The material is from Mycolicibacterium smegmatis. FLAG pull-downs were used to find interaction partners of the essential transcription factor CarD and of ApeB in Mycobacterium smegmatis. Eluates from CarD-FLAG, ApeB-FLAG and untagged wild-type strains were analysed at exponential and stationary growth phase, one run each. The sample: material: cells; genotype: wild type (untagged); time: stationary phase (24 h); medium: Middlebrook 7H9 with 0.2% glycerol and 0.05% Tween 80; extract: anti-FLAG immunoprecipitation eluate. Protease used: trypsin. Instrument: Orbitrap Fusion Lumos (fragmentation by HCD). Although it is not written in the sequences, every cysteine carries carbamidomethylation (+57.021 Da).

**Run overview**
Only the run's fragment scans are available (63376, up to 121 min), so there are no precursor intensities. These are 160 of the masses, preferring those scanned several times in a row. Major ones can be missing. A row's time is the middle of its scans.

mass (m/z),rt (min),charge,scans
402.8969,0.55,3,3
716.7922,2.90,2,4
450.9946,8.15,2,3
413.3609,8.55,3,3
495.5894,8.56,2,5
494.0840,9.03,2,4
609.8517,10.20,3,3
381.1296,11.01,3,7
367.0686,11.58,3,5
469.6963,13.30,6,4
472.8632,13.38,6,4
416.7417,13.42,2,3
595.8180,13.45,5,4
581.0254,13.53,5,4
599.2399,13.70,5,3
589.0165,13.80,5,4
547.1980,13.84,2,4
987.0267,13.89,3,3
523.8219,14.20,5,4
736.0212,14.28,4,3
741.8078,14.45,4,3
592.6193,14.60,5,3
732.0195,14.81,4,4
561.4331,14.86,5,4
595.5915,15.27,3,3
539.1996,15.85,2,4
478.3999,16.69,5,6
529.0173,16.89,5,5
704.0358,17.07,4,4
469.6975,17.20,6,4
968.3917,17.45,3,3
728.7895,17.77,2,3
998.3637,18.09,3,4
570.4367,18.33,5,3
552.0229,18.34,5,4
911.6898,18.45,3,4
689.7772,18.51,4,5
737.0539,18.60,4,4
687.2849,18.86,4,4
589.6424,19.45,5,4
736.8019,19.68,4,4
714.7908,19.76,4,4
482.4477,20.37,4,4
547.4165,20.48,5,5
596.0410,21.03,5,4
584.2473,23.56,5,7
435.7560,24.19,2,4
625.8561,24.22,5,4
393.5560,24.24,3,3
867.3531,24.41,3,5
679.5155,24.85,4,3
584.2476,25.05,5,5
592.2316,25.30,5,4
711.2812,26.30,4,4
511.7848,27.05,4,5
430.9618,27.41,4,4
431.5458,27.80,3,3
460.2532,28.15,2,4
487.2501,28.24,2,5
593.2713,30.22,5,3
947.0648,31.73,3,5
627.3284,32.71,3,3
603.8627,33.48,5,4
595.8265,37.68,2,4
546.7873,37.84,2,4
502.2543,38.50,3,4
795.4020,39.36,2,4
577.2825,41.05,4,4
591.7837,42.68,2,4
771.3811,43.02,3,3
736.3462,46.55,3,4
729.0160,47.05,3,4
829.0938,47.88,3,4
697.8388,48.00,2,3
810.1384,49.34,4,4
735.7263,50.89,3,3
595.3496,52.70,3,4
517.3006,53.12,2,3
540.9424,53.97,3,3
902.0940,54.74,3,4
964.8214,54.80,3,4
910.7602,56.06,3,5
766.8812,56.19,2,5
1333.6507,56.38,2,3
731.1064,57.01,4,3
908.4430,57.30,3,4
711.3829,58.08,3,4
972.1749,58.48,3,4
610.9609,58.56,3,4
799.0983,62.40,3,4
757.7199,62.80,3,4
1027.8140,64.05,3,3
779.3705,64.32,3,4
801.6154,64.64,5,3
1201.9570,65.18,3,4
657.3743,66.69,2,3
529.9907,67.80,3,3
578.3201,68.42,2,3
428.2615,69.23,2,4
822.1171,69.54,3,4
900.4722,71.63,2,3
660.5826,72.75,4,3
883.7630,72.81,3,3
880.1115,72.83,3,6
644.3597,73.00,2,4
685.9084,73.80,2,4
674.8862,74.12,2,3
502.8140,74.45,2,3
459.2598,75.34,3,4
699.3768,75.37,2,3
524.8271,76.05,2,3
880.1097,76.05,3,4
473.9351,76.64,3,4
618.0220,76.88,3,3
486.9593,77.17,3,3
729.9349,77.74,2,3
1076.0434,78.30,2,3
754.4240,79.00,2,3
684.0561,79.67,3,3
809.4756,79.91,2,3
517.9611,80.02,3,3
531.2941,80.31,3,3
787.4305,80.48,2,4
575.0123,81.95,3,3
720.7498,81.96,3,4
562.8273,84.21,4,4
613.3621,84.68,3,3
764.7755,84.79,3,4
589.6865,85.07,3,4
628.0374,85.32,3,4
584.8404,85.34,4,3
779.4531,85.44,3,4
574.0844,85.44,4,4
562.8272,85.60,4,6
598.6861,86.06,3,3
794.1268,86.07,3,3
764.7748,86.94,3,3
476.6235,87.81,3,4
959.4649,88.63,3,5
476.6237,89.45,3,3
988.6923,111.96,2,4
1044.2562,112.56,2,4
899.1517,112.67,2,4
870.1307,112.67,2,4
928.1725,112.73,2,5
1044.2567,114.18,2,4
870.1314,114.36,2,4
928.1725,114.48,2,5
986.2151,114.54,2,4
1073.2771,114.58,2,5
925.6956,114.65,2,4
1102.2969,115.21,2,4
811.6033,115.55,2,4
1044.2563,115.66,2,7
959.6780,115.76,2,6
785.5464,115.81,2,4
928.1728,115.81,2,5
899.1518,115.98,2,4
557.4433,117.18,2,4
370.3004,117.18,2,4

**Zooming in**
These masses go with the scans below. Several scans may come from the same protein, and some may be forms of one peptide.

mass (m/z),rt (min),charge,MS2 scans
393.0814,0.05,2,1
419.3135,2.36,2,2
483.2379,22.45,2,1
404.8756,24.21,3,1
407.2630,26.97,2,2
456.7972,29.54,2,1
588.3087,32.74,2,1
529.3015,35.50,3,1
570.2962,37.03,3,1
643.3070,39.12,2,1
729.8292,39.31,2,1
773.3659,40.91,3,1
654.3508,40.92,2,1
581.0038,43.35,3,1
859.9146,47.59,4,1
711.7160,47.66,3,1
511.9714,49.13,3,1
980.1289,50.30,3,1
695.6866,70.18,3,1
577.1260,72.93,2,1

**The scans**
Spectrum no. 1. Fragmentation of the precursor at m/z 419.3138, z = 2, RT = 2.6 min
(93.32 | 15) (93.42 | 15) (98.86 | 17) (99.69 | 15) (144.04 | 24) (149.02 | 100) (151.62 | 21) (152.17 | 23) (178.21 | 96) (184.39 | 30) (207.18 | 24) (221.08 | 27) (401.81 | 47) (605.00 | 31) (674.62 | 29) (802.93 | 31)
Match: unknown

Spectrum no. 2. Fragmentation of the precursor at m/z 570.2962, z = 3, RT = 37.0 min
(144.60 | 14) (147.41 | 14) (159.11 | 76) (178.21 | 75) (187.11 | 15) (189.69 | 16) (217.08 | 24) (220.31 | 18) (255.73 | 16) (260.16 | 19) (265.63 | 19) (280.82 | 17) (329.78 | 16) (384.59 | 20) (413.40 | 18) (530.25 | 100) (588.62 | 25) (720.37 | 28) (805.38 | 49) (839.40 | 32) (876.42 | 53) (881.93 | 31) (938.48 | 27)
Match: GQHVANLLAFQPEER (prob. 90%)
From: DNA gyrase subunit A (gyrA, P48354)
Assigned peaks:
(144.60 | 14)(?) (147.41 | 14)(?) (159.11 | 76)(?) (178.21 | 75)(?) (187.11 | 15)(?) (189.69 | 16)(?) (217.08 | 24)(?) (220.31 | 18)(?) (255.73 | 16)(?) (260.16 | 19)(?) (265.63 | 19)(y4++) (280.82 | 17)(?) (329.78 | 16)(?) (384.59 | 20)(?) (413.40 | 18)(?) (530.25 | 100)(y4) (588.62 | 25)(?) (720.37 | 28)(b7) (805.38 | 49)(y6) (839.40 | 32)(?) (876.42 | 53)(y7) (881.93 | 31)(?) (938.48 | 27)(?)

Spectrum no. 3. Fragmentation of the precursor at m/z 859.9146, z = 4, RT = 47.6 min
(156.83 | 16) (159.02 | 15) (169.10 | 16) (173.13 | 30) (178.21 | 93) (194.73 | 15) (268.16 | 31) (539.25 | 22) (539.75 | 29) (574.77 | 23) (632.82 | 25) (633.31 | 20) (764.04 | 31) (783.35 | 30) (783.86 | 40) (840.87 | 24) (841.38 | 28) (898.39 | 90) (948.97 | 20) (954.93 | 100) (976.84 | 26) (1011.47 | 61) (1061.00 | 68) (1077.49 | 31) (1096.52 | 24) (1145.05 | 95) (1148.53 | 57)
Match: ADAPEGHLSQAAPAVLLDDGEDIEYADREGVGR (prob. 90%)
From: NADH-ubiquinone oxidoreductase/multisubunit na+/h+ antiporter, d subunit (MSMEG_0846, A0QQR1)
Assigned peaks:
(156.83 | 16)(?) (159.02 | 15)(?) (169.10 | 16)(int AP) (173.13 | 30)(?) (178.21 | 93)(?) (194.73 | 15)(?) (268.16 | 31)(int PAV) (539.25 | 22)(b11++) (539.75 | 29)(b11++ isotope) (574.77 | 23)(b12++) (632.82 | 25)(y11++) (633.31 | 20)(?) (764.04 | 31)(?) (783.35 | 30)(y14++) (783.86 | 40)(?) (840.87 | 24)(y15++) (841.38 | 28)(y15++ isotope) (898.39 | 90)(y16++) (948.97 | 20)(?) (954.93 | 100)(y17++) (976.84 | 26)(?) (1011.47 | 61)(y18++) (1061.00 | 68)(y19++) (1077.49 | 31)(b11) (1096.52 | 24)(y20++) (1145.05 | 95)(y21++) (1148.53 | 57)(b12)

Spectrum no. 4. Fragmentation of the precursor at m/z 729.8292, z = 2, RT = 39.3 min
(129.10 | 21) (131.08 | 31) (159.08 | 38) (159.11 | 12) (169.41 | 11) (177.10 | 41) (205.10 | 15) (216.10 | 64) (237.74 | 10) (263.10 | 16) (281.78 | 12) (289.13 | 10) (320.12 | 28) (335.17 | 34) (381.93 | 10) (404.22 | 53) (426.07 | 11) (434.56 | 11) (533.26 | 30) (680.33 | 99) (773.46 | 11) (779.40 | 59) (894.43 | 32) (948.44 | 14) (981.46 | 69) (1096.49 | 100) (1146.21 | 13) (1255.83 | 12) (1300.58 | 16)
Match: SAGFDSDVFEGTAR (prob. 99%)
From: Dihydroxy-acid dehydratase (ilvD, I7FCR6)
Assigned peaks:
(129.10 | 21)(?) (131.08 | 31)(a2) (159.08 | 38)(b2) (159.11 | 12)(?) (169.41 | 11)(?) (177.10 | 41)(int GF-CO) (205.10 | 15)(int GF) (216.10 | 64)(b3) (237.74 | 10)(?) (263.10 | 16)(int FD) (281.78 | 12)(?) (289.13 | 10)(?) (320.12 | 28)(int GFD) (335.17 | 34)(?) (381.93 | 10)(?) (404.22 | 53)(y4) (426.07 | 11)(?) (434.56 | 11)(?) (533.26 | 30)(y5) (680.33 | 99)(y6) (773.46 | 11)(?) (779.40 | 59)(y7) (894.43 | 32)(y8) (948.44 | 14)(?) (981.46 | 69)(y9) (1096.49 | 100)(y10) (1146.21 | 13)(?) (1255.83 | 12)(?) (1300.58 | 16)(y12)

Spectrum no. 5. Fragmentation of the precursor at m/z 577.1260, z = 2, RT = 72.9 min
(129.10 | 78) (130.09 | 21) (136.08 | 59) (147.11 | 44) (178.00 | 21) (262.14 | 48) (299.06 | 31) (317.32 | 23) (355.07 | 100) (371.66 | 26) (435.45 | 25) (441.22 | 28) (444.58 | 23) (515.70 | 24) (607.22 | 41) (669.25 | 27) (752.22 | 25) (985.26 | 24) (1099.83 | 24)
Match: none found

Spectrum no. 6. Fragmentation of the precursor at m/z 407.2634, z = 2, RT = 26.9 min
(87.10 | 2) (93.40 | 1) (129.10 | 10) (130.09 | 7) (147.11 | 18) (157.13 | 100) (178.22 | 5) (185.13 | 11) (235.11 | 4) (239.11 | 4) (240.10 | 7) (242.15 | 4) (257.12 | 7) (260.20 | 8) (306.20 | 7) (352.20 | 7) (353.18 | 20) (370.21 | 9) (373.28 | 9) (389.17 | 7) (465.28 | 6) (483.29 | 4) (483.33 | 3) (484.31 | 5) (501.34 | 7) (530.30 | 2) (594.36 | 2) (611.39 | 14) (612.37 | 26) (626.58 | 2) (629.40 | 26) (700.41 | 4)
Match: AIQQLLK (prob. 98%)
From: DUF4878 domain-containing protein (MSMEI_2359, I7FZZ3)
Assigned peaks:
(87.10 | 2)(?) (93.40 | 1)(?) (129.10 | 10)(y1-H2O) (130.09 | 7)(y1-NH3) (147.11 | 18)(y1) (157.13 | 100)(a2) (178.22 | 5)(?) (185.13 | 11)(b2) (235.11 | 4)(?) (239.11 | 4)(?) (240.10 | 7)(?) (242.15 | 4)(int IQ) (257.12 | 7)(int QQ) (260.20 | 8)(y2) (306.20 | 7)(?) (352.20 | 7)(?) (353.18 | 20)(?) (370.21 | 9)(int IQQ) (373.28 | 9)(y3) (389.17 | 7)(?) (465.28 | 6)(?) (483.29 | 4)(int IQQL) (483.33 | 3)(y4-H2O) (484.31 | 5)(y4-NH3) (501.34 | 7)(y4) (530.30 | 2)(?) (594.36 | 2)(?) (611.39 | 14)(?) (612.37 | 26)(y5-NH3) (626.58 | 2)(?) (629.40 | 26)(y5) (700.41 | 4)(?)

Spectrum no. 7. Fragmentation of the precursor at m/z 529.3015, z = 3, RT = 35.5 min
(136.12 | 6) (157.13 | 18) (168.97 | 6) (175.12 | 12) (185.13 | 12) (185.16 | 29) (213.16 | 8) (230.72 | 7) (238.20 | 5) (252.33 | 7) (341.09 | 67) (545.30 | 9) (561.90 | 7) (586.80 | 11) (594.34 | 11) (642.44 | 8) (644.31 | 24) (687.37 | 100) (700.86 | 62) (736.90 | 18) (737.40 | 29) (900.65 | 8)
Match: IVGEVTAERLETLR (prob. 90%)
From: GMP synthase [glutamine-hydrolyzing] (guaA, A0QSV0)
Assigned peaks:
(136.12 | 6)(?) (157.13 | 18)(?) (168.97 | 6)(?) (175.12 | 12)(y1) (185.13 | 12)(?) (185.16 | 29)(a2) (213.16 | 8)(b2) (230.72 | 7)(?) (238.20 | 5)(?) (252.33 | 7)(?) (341.09 | 67)(?) (545.30 | 9)(?) (561.90 | 7)(?) (586.80 | 11)(?) (594.34 | 11)(y10++) (642.44 | 8)(?) (644.31 | 24)(?) (687.37 | 100)(y12++) (700.86 | 62)(?) (736.90 | 18)(y13++) (737.40 | 29)(y13++ isotope) (900.65 | 8)(?)

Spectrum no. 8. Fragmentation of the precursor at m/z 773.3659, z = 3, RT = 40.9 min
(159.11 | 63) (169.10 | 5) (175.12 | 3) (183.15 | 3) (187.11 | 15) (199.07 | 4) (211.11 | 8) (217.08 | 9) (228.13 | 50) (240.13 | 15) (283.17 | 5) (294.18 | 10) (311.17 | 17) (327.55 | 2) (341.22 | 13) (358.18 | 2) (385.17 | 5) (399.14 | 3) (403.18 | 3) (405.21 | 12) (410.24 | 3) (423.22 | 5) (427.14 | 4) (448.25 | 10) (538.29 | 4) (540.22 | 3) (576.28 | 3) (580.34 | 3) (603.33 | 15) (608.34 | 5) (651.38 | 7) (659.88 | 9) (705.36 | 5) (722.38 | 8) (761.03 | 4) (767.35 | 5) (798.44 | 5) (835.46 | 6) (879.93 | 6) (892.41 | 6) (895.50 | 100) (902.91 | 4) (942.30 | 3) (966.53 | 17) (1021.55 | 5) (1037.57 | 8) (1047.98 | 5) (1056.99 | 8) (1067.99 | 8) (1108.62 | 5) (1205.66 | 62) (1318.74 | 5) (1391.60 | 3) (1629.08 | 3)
Match: unassigned
Seems to contain ions of: VQLPAAAPGPVQELR/2 at m/z 773.44, with y1 175.12, b2 228.13, b3 341.22, b6 580.34, b7 651.38, y7 798.44, y8 895.50, y9 966.53, y10 1037.57, y11 1108.62, y12 1205.66, y13 1318.74

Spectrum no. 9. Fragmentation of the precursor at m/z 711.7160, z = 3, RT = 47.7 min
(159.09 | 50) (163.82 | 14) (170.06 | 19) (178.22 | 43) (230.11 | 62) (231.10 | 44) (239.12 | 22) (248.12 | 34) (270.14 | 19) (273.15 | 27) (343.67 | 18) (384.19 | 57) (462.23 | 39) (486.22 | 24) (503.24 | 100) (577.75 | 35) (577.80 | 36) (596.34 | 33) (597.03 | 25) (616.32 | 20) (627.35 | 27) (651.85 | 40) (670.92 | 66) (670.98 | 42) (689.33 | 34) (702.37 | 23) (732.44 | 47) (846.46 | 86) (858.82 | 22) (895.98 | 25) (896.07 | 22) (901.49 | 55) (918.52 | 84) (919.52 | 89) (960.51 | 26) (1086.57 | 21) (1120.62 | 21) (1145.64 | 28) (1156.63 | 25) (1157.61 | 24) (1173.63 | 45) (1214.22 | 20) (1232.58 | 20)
Match: AAAEVIDRGQYITAVLGETR (prob. 60%)
From: NADH-ubiquinone oxidoreductase/multisubunit na+/h+ antiporter, d subunit (MSMEG_0846, A0QQR1), if the peptide is right
Assigned peaks:
(159.09 | 50)(?) (163.82 | 14)(?) (170.06 | 19)(?) (178.22 | 43)(?) (230.11 | 62)(?) (231.10 | 44)(?) (239.12 | 22)(?) (248.12 | 34)(?) (270.14 | 19)(?) (273.15 | 27)(?) (343.67 | 18)(?) (384.19 | 57)(?) (462.23 | 39)(y4) (486.22 | 24)(?) (503.24 | 100)(?) (577.75 | 35)(?) (577.80 | 36)(?) (596.34 | 33)(?) (597.03 | 25)(?) (616.32 | 20)(?) (627.35 | 27)(?) (651.85 | 40)(?) (670.92 | 66)(?) (670.98 | 42)(?) (689.33 | 34)(?) (702.37 | 23)(?) (732.44 | 47)(?) (846.46 | 86)(y8) (858.82 | 22)(?) (895.98 | 25)(y16++) (896.07 | 22)(?) (901.49 | 55)(?) (918.52 | 84)(?) (919.52 | 89)(?) (960.51 | 26)(y17++) (1086.57 | 21)(?) (1120.62 | 21)(?) (1145.64 | 28)(?) (1156.63 | 25)(?) (1157.61 | 24)(?) (1173.63 | 45)(?) (1214.22 | 20)(?) (1232.58 | 20)(?)

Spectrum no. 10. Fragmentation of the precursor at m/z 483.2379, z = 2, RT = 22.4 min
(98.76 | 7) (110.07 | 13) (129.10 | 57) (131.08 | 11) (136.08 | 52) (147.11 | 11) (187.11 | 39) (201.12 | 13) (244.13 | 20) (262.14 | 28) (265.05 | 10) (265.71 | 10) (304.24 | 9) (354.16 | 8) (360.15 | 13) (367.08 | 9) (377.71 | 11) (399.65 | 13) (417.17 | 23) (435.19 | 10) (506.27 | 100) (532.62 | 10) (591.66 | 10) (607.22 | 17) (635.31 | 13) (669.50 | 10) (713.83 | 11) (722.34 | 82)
Match: SGVSEPFSR (prob. 75%)
From: Transcriptional repressor NrdR (nrdR, A0QVY8), if the peptide is right
Assigned peaks:
(98.76 | 7)(?) (110.07 | 13)(?) (129.10 | 57)(?) (131.08 | 11)(?) (136.08 | 52)(?) (147.11 | 11)(?) (187.11 | 39)(?) (201.12 | 13)(?) (244.13 | 20)(b3) (262.14 | 28)(?) (265.05 | 10)(?) (265.71 | 10)(?) (304.24 | 9)(?) (354.16 | 8)(?) (360.15 | 13)(?) (367.08 | 9)(?) (377.71 | 11)(?) (399.65 | 13)(?) (417.17 | 23)(?) (435.19 | 10)(?) (506.27 | 100)(y4) (532.62 | 10)(?) (591.66 | 10)(?) (607.22 | 17)(?) (635.31 | 13)(y5) (669.50 | 10)(?) (713.83 | 11)(?) (722.34 | 82)(y6)

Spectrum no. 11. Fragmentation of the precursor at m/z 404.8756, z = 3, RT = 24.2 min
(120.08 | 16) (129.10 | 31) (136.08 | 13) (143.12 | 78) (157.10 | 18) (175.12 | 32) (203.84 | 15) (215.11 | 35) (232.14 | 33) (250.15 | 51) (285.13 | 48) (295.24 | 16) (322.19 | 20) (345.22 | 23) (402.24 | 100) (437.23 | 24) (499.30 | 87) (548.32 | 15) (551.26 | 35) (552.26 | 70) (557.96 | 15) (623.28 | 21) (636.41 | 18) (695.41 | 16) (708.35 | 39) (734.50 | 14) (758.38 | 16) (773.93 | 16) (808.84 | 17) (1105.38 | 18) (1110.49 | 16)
Match: GIFHSGDPGIGR (prob. 99%)
From: Glycosyl transferase family 39 (MSMEI_4859, I7FR97)
Assigned peaks:
(120.08 | 16)(immonium F) (129.10 | 31)(?) (136.08 | 13)(?) (143.12 | 78)(a2) (157.10 | 18)(?) (175.12 | 32)(y1) (203.84 | 15)(?) (215.11 | 35)(y2-NH3) (232.14 | 33)(y2) (250.15 | 51)(y5++) (285.13 | 48)(int FH) (295.24 | 16)(?) (322.19 | 20)(?) (345.22 | 23)(y3) (402.24 | 100)(y4) (437.23 | 24)(b4-H2O) (499.30 | 87)(y5) (548.32 | 15)(?) (551.26 | 35)(?) (552.26 | 70)(?) (557.96 | 15)(?) (623.28 | 21)(?) (636.41 | 18)(?) (695.41 | 16)(?) (708.35 | 39)(?) (734.50 | 14)(?) (758.38 | 16)(y8) (773.93 | 16)(?) (808.84 | 17)(?) (1105.38 | 18)(?) (1110.49 | 16)(?)

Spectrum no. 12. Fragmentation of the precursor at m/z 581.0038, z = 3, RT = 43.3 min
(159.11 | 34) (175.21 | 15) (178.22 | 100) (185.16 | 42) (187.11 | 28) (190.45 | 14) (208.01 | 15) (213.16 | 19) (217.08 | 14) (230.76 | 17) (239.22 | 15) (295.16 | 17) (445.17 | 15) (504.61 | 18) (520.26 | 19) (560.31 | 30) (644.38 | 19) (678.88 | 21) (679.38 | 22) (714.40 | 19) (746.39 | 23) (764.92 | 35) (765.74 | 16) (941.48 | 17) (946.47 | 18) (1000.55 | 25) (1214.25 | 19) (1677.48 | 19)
Match: VLTATAALNELNLNKR (prob. 90%)
From: D-alanyl-D-alanine carboxypeptidase Dacb2 (dacB1, I7G651)
Assigned peaks:
(159.11 | 34)(?) (175.21 | 15)(?) (178.22 | 100)(?) (185.16 | 42)(a2) (187.11 | 28)(?) (190.45 | 14)(?) (208.01 | 15)(?) (213.16 | 19)(b2) (217.08 | 14)(?) (230.76 | 17)(?) (239.22 | 15)(?) (295.16 | 17)(?) (445.17 | 15)(?) (504.61 | 18)(?) (520.26 | 19)(?) (560.31 | 30)(?) (644.38 | 19)(y5) (678.88 | 21)(y12++) (679.38 | 22)(y12++ isotope) (714.40 | 19)(y13++) (746.39 | 23)(?) (764.92 | 35)(y14++) (765.74 | 16)(?) (941.48 | 17)(?) (946.47 | 18)(?) (1000.55 | 25)(y8) (1214.25 | 19)(?) (1677.48 | 19)(?)

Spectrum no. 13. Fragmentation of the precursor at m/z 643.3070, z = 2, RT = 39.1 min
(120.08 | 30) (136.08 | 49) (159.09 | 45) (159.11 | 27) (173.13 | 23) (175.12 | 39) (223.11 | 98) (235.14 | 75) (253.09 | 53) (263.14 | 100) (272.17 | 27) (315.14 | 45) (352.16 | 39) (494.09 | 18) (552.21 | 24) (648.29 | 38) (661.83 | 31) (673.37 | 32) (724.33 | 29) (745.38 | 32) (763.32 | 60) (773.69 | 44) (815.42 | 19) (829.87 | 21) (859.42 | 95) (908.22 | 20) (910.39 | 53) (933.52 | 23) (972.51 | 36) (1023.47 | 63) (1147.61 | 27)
Match: VYLFDAESGER (prob. 95%)
From: Trehalose import ATP-binding protein SugC (MSMEG_3270, A0QXE3)
Assigned peaks:
(120.08 | 30)(immonium F) (136.08 | 49)(immonium Y) (159.09 | 45)(?) (159.11 | 27)(?) (173.13 | 23)(?) (175.12 | 39)(y1) (223.11 | 98)(?) (235.14 | 75)(a2) (253.09 | 53)(?) (263.14 | 100)(b2) (272.17 | 27)(?) (315.14 | 45)(?) (352.16 | 39)(?) (494.09 | 18)(?) (552.21 | 24)(?) (648.29 | 38)(y6) (661.83 | 31)(?) (673.37 | 32)(?) (724.33 | 29)(?) (745.38 | 32)(?) (763.32 | 60)(y7) (773.69 | 44)(?) (815.42 | 19)(?) (829.87 | 21)(?) (859.42 | 95)(?) (908.22 | 20)(?) (910.39 | 53)(y8) (933.52 | 23)(?) (972.51 | 36)(?) (1023.47 | 63)(y9) (1147.61 | 27)(?)

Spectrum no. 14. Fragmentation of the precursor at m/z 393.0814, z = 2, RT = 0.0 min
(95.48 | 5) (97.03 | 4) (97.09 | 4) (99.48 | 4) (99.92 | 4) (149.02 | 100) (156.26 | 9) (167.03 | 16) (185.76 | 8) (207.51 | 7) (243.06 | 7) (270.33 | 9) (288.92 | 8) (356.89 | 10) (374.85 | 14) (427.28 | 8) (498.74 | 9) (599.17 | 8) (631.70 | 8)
Match: none found

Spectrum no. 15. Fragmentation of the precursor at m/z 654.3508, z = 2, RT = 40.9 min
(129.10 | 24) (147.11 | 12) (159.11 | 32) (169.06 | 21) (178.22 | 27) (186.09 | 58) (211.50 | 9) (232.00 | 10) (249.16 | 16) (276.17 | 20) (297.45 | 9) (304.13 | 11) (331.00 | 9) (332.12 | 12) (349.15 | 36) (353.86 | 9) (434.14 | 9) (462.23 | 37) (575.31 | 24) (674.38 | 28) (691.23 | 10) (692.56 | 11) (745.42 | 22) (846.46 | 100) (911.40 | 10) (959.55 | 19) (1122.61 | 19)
Match: GQYITAVLGETR (prob. 99%)
From: NADH-ubiquinone oxidoreductase/multisubunit na+/h+ antiporter, d subunit (MSMEG_0846, A0QQR1)
Assigned peaks:
(129.10 | 24)(?) (147.11 | 12)(?) (159.11 | 32)(?) (169.06 | 21)(b2-NH3) (178.22 | 27)(?) (186.09 | 58)(b2) (211.50 | 9)(?) (232.00 | 10)(?) (249.16 | 16)(?) (276.17 | 20)(y2) (297.45 | 9)(?) (304.13 | 11)(?) (331.00 | 9)(?) (332.12 | 12)(b3-NH3) (349.15 | 36)(b3) (353.86 | 9)(?) (434.14 | 9)(?) (462.23 | 37)(b4) (575.31 | 24)(y5) (674.38 | 28)(y6) (691.23 | 10)(?) (692.56 | 11)(?) (745.42 | 22)(y7) (846.46 | 100)(b8) (911.40 | 10)(?) (959.55 | 19)(y9) (1122.61 | 19)(y10)

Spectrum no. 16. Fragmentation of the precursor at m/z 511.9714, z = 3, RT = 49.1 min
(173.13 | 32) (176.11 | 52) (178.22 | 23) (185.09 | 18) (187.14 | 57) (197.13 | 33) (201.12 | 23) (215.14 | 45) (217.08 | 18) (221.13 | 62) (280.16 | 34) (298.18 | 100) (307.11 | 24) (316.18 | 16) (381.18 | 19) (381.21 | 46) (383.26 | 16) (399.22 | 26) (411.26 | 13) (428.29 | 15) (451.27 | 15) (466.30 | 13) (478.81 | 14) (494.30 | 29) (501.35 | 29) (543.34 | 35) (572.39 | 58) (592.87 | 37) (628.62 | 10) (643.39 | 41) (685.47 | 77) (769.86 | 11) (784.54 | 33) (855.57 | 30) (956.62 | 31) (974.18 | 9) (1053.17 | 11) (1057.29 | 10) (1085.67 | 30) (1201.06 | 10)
Match: FTTVETAVLAVVKR (prob. 99%)
From: Transcriptional repressor NrdR (nrdR, A0QVY8)
Assigned peaks:
(173.13 | 32)(int TV-CO) (176.11 | 52)(?) (178.22 | 23)(?) (185.09 | 18)(?) (187.14 | 57)(?) (197.13 | 33)(?) (201.12 | 23)(int TV) (215.14 | 45)(?) (217.08 | 18)(?) (221.13 | 62)(a2) (280.16 | 34)(?) (298.18 | 100)(?) (307.11 | 24)(?) (316.18 | 16)(?) (381.18 | 19)(?) (381.21 | 46)(?) (383.26 | 16)(int VLAV) (399.22 | 26)(?) (411.26 | 13)(?) (428.29 | 15)(y8++) (451.27 | 15)(?) (466.30 | 13)(?) (478.81 | 14)(y9++) (494.30 | 29)(?) (501.35 | 29)(y4) (543.34 | 35)(y10++) (572.39 | 58)(y5) (592.87 | 37)(y11++) (628.62 | 10)(?) (643.39 | 41)(y12++) (685.47 | 77)(y6) (769.86 | 11)(?) (784.54 | 33)(y7) (855.57 | 30)(y8) (956.62 | 31)(y9) (974.18 | 9)(?) (1053.17 | 11)(?) (1057.29 | 10)(?) (1085.67 | 30)(y10) (1201.06 | 10)(?)

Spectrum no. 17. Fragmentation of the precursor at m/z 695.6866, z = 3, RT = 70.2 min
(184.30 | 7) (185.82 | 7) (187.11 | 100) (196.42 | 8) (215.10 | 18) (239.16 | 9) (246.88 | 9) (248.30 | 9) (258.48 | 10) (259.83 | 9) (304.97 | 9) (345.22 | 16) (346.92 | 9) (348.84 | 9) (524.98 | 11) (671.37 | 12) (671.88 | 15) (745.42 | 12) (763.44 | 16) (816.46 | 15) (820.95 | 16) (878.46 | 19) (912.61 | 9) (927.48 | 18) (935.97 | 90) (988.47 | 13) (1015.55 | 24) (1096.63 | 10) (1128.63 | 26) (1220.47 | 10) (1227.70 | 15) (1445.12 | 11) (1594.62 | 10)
Match: DVDDDALNVLAQKVEDAVR (prob. 99%)
From: Transcriptional repressor NrdR (nrdR, A0QVY8)
Assigned peaks:
(184.30 | 7)(?) (185.82 | 7)(?) (187.11 | 100)(a2) (196.42 | 8)(?) (215.10 | 18)(b2) (239.16 | 9)(?) (246.88 | 9)(?) (248.30 | 9)(?) (258.48 | 10)(?) (259.83 | 9)(?) (304.97 | 9)(?) (345.22 | 16)(y3) (346.92 | 9)(?) (348.84 | 9)(?) (524.98 | 11)(?) (671.37 | 12)(y12++) (671.88 | 15)(y12++ isotope) (745.42 | 12)(?) (763.44 | 16)(y14++) (816.46 | 15)(y7) (820.95 | 16)(y15++) (878.46 | 19)(y16++) (912.61 | 9)(?) (927.48 | 18)(y8-NH3) (935.97 | 90)(y17++) (988.47 | 13)(?) (1015.55 | 24)(y9) (1096.63 | 10)(?) (1128.63 | 26)(y10) (1220.47 | 10)(?) (1227.70 | 15)(y11) (1445.12 | 11)(?) (1594.62 | 10)(?)

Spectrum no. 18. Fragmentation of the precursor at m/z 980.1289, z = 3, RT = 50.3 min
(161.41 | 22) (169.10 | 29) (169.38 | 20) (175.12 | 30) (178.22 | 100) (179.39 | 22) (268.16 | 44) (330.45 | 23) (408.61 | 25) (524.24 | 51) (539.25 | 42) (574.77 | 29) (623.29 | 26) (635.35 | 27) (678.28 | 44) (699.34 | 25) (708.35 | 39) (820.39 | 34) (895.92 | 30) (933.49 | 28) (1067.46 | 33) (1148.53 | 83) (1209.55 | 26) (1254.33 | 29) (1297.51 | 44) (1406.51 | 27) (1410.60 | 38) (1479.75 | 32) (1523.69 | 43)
Relative to scan 3, the neutral mass is about 498.26 Da lighter. Shared peaks include that scan's b11++, b12 and b12++. Moved by the same mass, divided by the ion's charge: scan 3's y21++ to 895.92 (y16++ here).
Match: ADAPEGHLSQAAPAVLLDDGEDIEYADR (prob. 90%)
From: NADH-ubiquinone oxidoreductase/multisubunit na+/h+ antiporter, d subunit (MSMEG_0846, A0QQR1)
Assigned peaks:
(161.41 | 22)(?) (169.10 | 29)(int AP) (169.38 | 20)(?) (175.12 | 30)(y1) (178.22 | 100)(?) (179.39 | 22)(?) (268.16 | 44)(int PAV) (330.45 | 23)(?) (408.61 | 25)(?) (524.24 | 51)(y4) (539.25 | 42)(b11++) (574.77 | 29)(b12++) (623.29 | 26)(b13++) (635.35 | 27)(?) (678.28 | 44)(b7) (699.34 | 25)(b15-H2O++) (708.35 | 39)(b15++) (820.39 | 34)(?) (895.92 | 30)(y16++) (933.49 | 28)(?) (1067.46 | 33)(y9) (1148.53 | 83)(b12) (1209.55 | 26)(?) (1254.33 | 29)(?) (1297.51 | 44)(y11) (1406.51 | 27)(?) (1410.60 | 38)(y12) (1479.75 | 32)(?) (1523.69 | 43)(y13)

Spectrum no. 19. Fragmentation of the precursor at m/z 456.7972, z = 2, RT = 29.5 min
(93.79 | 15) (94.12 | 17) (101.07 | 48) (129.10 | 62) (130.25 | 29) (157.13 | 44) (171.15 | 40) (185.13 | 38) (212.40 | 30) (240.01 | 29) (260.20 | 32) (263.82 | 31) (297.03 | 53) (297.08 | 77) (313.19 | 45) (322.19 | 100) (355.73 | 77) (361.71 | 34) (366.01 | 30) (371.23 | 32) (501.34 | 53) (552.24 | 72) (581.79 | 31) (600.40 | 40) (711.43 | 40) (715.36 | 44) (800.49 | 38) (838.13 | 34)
Match: IAQVIQIK (prob. 85%)
From: DNA gyrase subunit A (gyrA, P48354)
Assigned peaks:
(93.79 | 15)(?) (94.12 | 17)(?) (101.07 | 48)(immonium Q) (129.10 | 62)(y1-H2O) (130.25 | 29)(?) (157.13 | 44)(a2) (171.15 | 40)(?) (185.13 | 38)(b2) (212.40 | 30)(?) (240.01 | 29)(?) (260.20 | 32)(y2) (263.82 | 31)(?) (297.03 | 53)(?) (297.08 | 77)(?) (313.19 | 45)(b3) (322.19 | 100)(?) (355.73 | 77)(?) (361.71 | 34)(?) (366.01 | 30)(?) (371.23 | 32)(y3-NH3) (501.34 | 53)(y4) (552.24 | 72)(?) (581.79 | 31)(?) (600.40 | 40)(y5) (711.43 | 40)(y6-NH3) (715.36 | 44)(?) (800.49 | 38)(?) (838.13 | 34)(?)

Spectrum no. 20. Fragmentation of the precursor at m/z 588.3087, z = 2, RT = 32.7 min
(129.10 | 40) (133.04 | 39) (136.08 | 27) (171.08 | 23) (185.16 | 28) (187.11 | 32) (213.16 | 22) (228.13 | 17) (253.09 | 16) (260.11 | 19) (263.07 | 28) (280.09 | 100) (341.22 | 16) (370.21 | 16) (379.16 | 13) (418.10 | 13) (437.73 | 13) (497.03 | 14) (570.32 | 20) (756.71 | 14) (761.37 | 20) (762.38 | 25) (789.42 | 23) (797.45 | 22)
Match: LVQSAAVGAVCT (prob. 90%)
From: Dihydroxy-acid dehydratase (ilvD, I7FCR6)
Assigned peaks:
(129.10 | 40)(?) (133.04 | 39)(immonium C(cam)) (136.08 | 27)(?) (171.08 | 23)(?) (185.16 | 28)(a2) (187.11 | 32)(?) (213.16 | 22)(b2) (228.13 | 17)(int AVG) (253.09 | 16)(?) (260.11 | 19)(?) (263.07 | 28)(?) (280.09 | 100)(y2) (341.22 | 16)(b3) (370.21 | 16)(?) (379.16 | 13)(y3) (418.10 | 13)(?) (437.73 | 13)(?) (497.03 | 14)(?) (570.32 | 20)(b6) (756.71 | 14)(?) (761.37 | 20)(?) (762.38 | 25)(?) (789.42 | 23)(?) (797.45 | 22)(b9)

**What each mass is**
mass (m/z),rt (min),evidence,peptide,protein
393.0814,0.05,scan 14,unassigned,-
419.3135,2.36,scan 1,unassigned,-
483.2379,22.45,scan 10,SGVSEPFSR (uncertain),"nrdR, if the peptide is right"
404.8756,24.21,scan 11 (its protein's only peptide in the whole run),GIFHSGDPGIGR,Glycosyl transferase family 39 (I7FR97) (rests on one peptide)
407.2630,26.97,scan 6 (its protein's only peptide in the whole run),AIQQLLK,DUF4878 domain-containing protein (I7FZZ3) (rests on one peptide)
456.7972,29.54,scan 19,IAQVIQIK,gyrA
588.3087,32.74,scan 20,LVQSAAVGAVCT,ilvD
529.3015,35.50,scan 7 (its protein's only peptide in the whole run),IVGEVTAERLETLR,guaA (rests on one peptide)
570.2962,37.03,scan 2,GQHVANLLAFQPEER,gyrA
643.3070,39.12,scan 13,VYLFDAESGER,Trehalose import ATP-binding protein SugC (A0QXE3)
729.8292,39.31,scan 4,SAGFDSDVFEGTAR,ilvD
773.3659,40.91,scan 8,unassigned,-
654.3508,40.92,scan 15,GQYITAVLGETR,"NADH-ubiquinone oxidoreductase/multisubunit na+/h+ antiporter, d subunit (A0QQR1)"
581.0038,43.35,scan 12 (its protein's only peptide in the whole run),VLTATAALNELNLNKR,dacB1 (rests on one peptide)
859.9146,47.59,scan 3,ADAPEGHLSQAAPAVLLDDGEDIEYADREGVGR,"NADH-ubiquinone oxidoreductase/multisubunit na+/h+ antiporter, d subunit (A0QQR1)"
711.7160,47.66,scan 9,AAAEVIDRGQYITAVLGETR (uncertain),"NADH-ubiquinone oxidoreductase/multisubunit na+/h+ antiporter, d subunit (A0QQR1), if the peptide is right"
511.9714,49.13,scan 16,FTTVETAVLAVVKR,nrdR
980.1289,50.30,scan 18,ADAPEGHLSQAAPAVLLDDGEDIEYADR,"NADH-ubiquinone oxidoreductase/multisubunit na+/h+ antiporter, d subunit (A0QQR1)"
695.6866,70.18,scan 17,DVDDDALNVLAQKVEDAVR,nrdR
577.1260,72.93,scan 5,unassigned,-

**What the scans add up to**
- Scans 2 and 19: 2 peptides of DNA gyrase subunit A (gyrA, P48354). These scans cover residues 594-616 of its 842 residues.
- Scans 3, 15 and 18: 3 peptides of NADH-ubiquinone oxidoreductase/multisubunit na+/h+ antiporter, d subunit (MSMEG_0846, A0QQR1). These scans cover residues 447-479 and 520-531 of its 531 residues. Scan 9 may belong here too.
- Scans 4 and 20: 2 peptides of Dihydroxy-acid dehydratase (ilvD, I7FCR6). These scans cover residues 410-423 and 560-571 of its 571 residues.
- Scans 16 and 17: 2 peptides of Transcriptional repressor NrdR (nrdR, A0QVY8). These scans cover residues 38-51 and 75-93 of its 150 residues. Scan 10 may belong here too.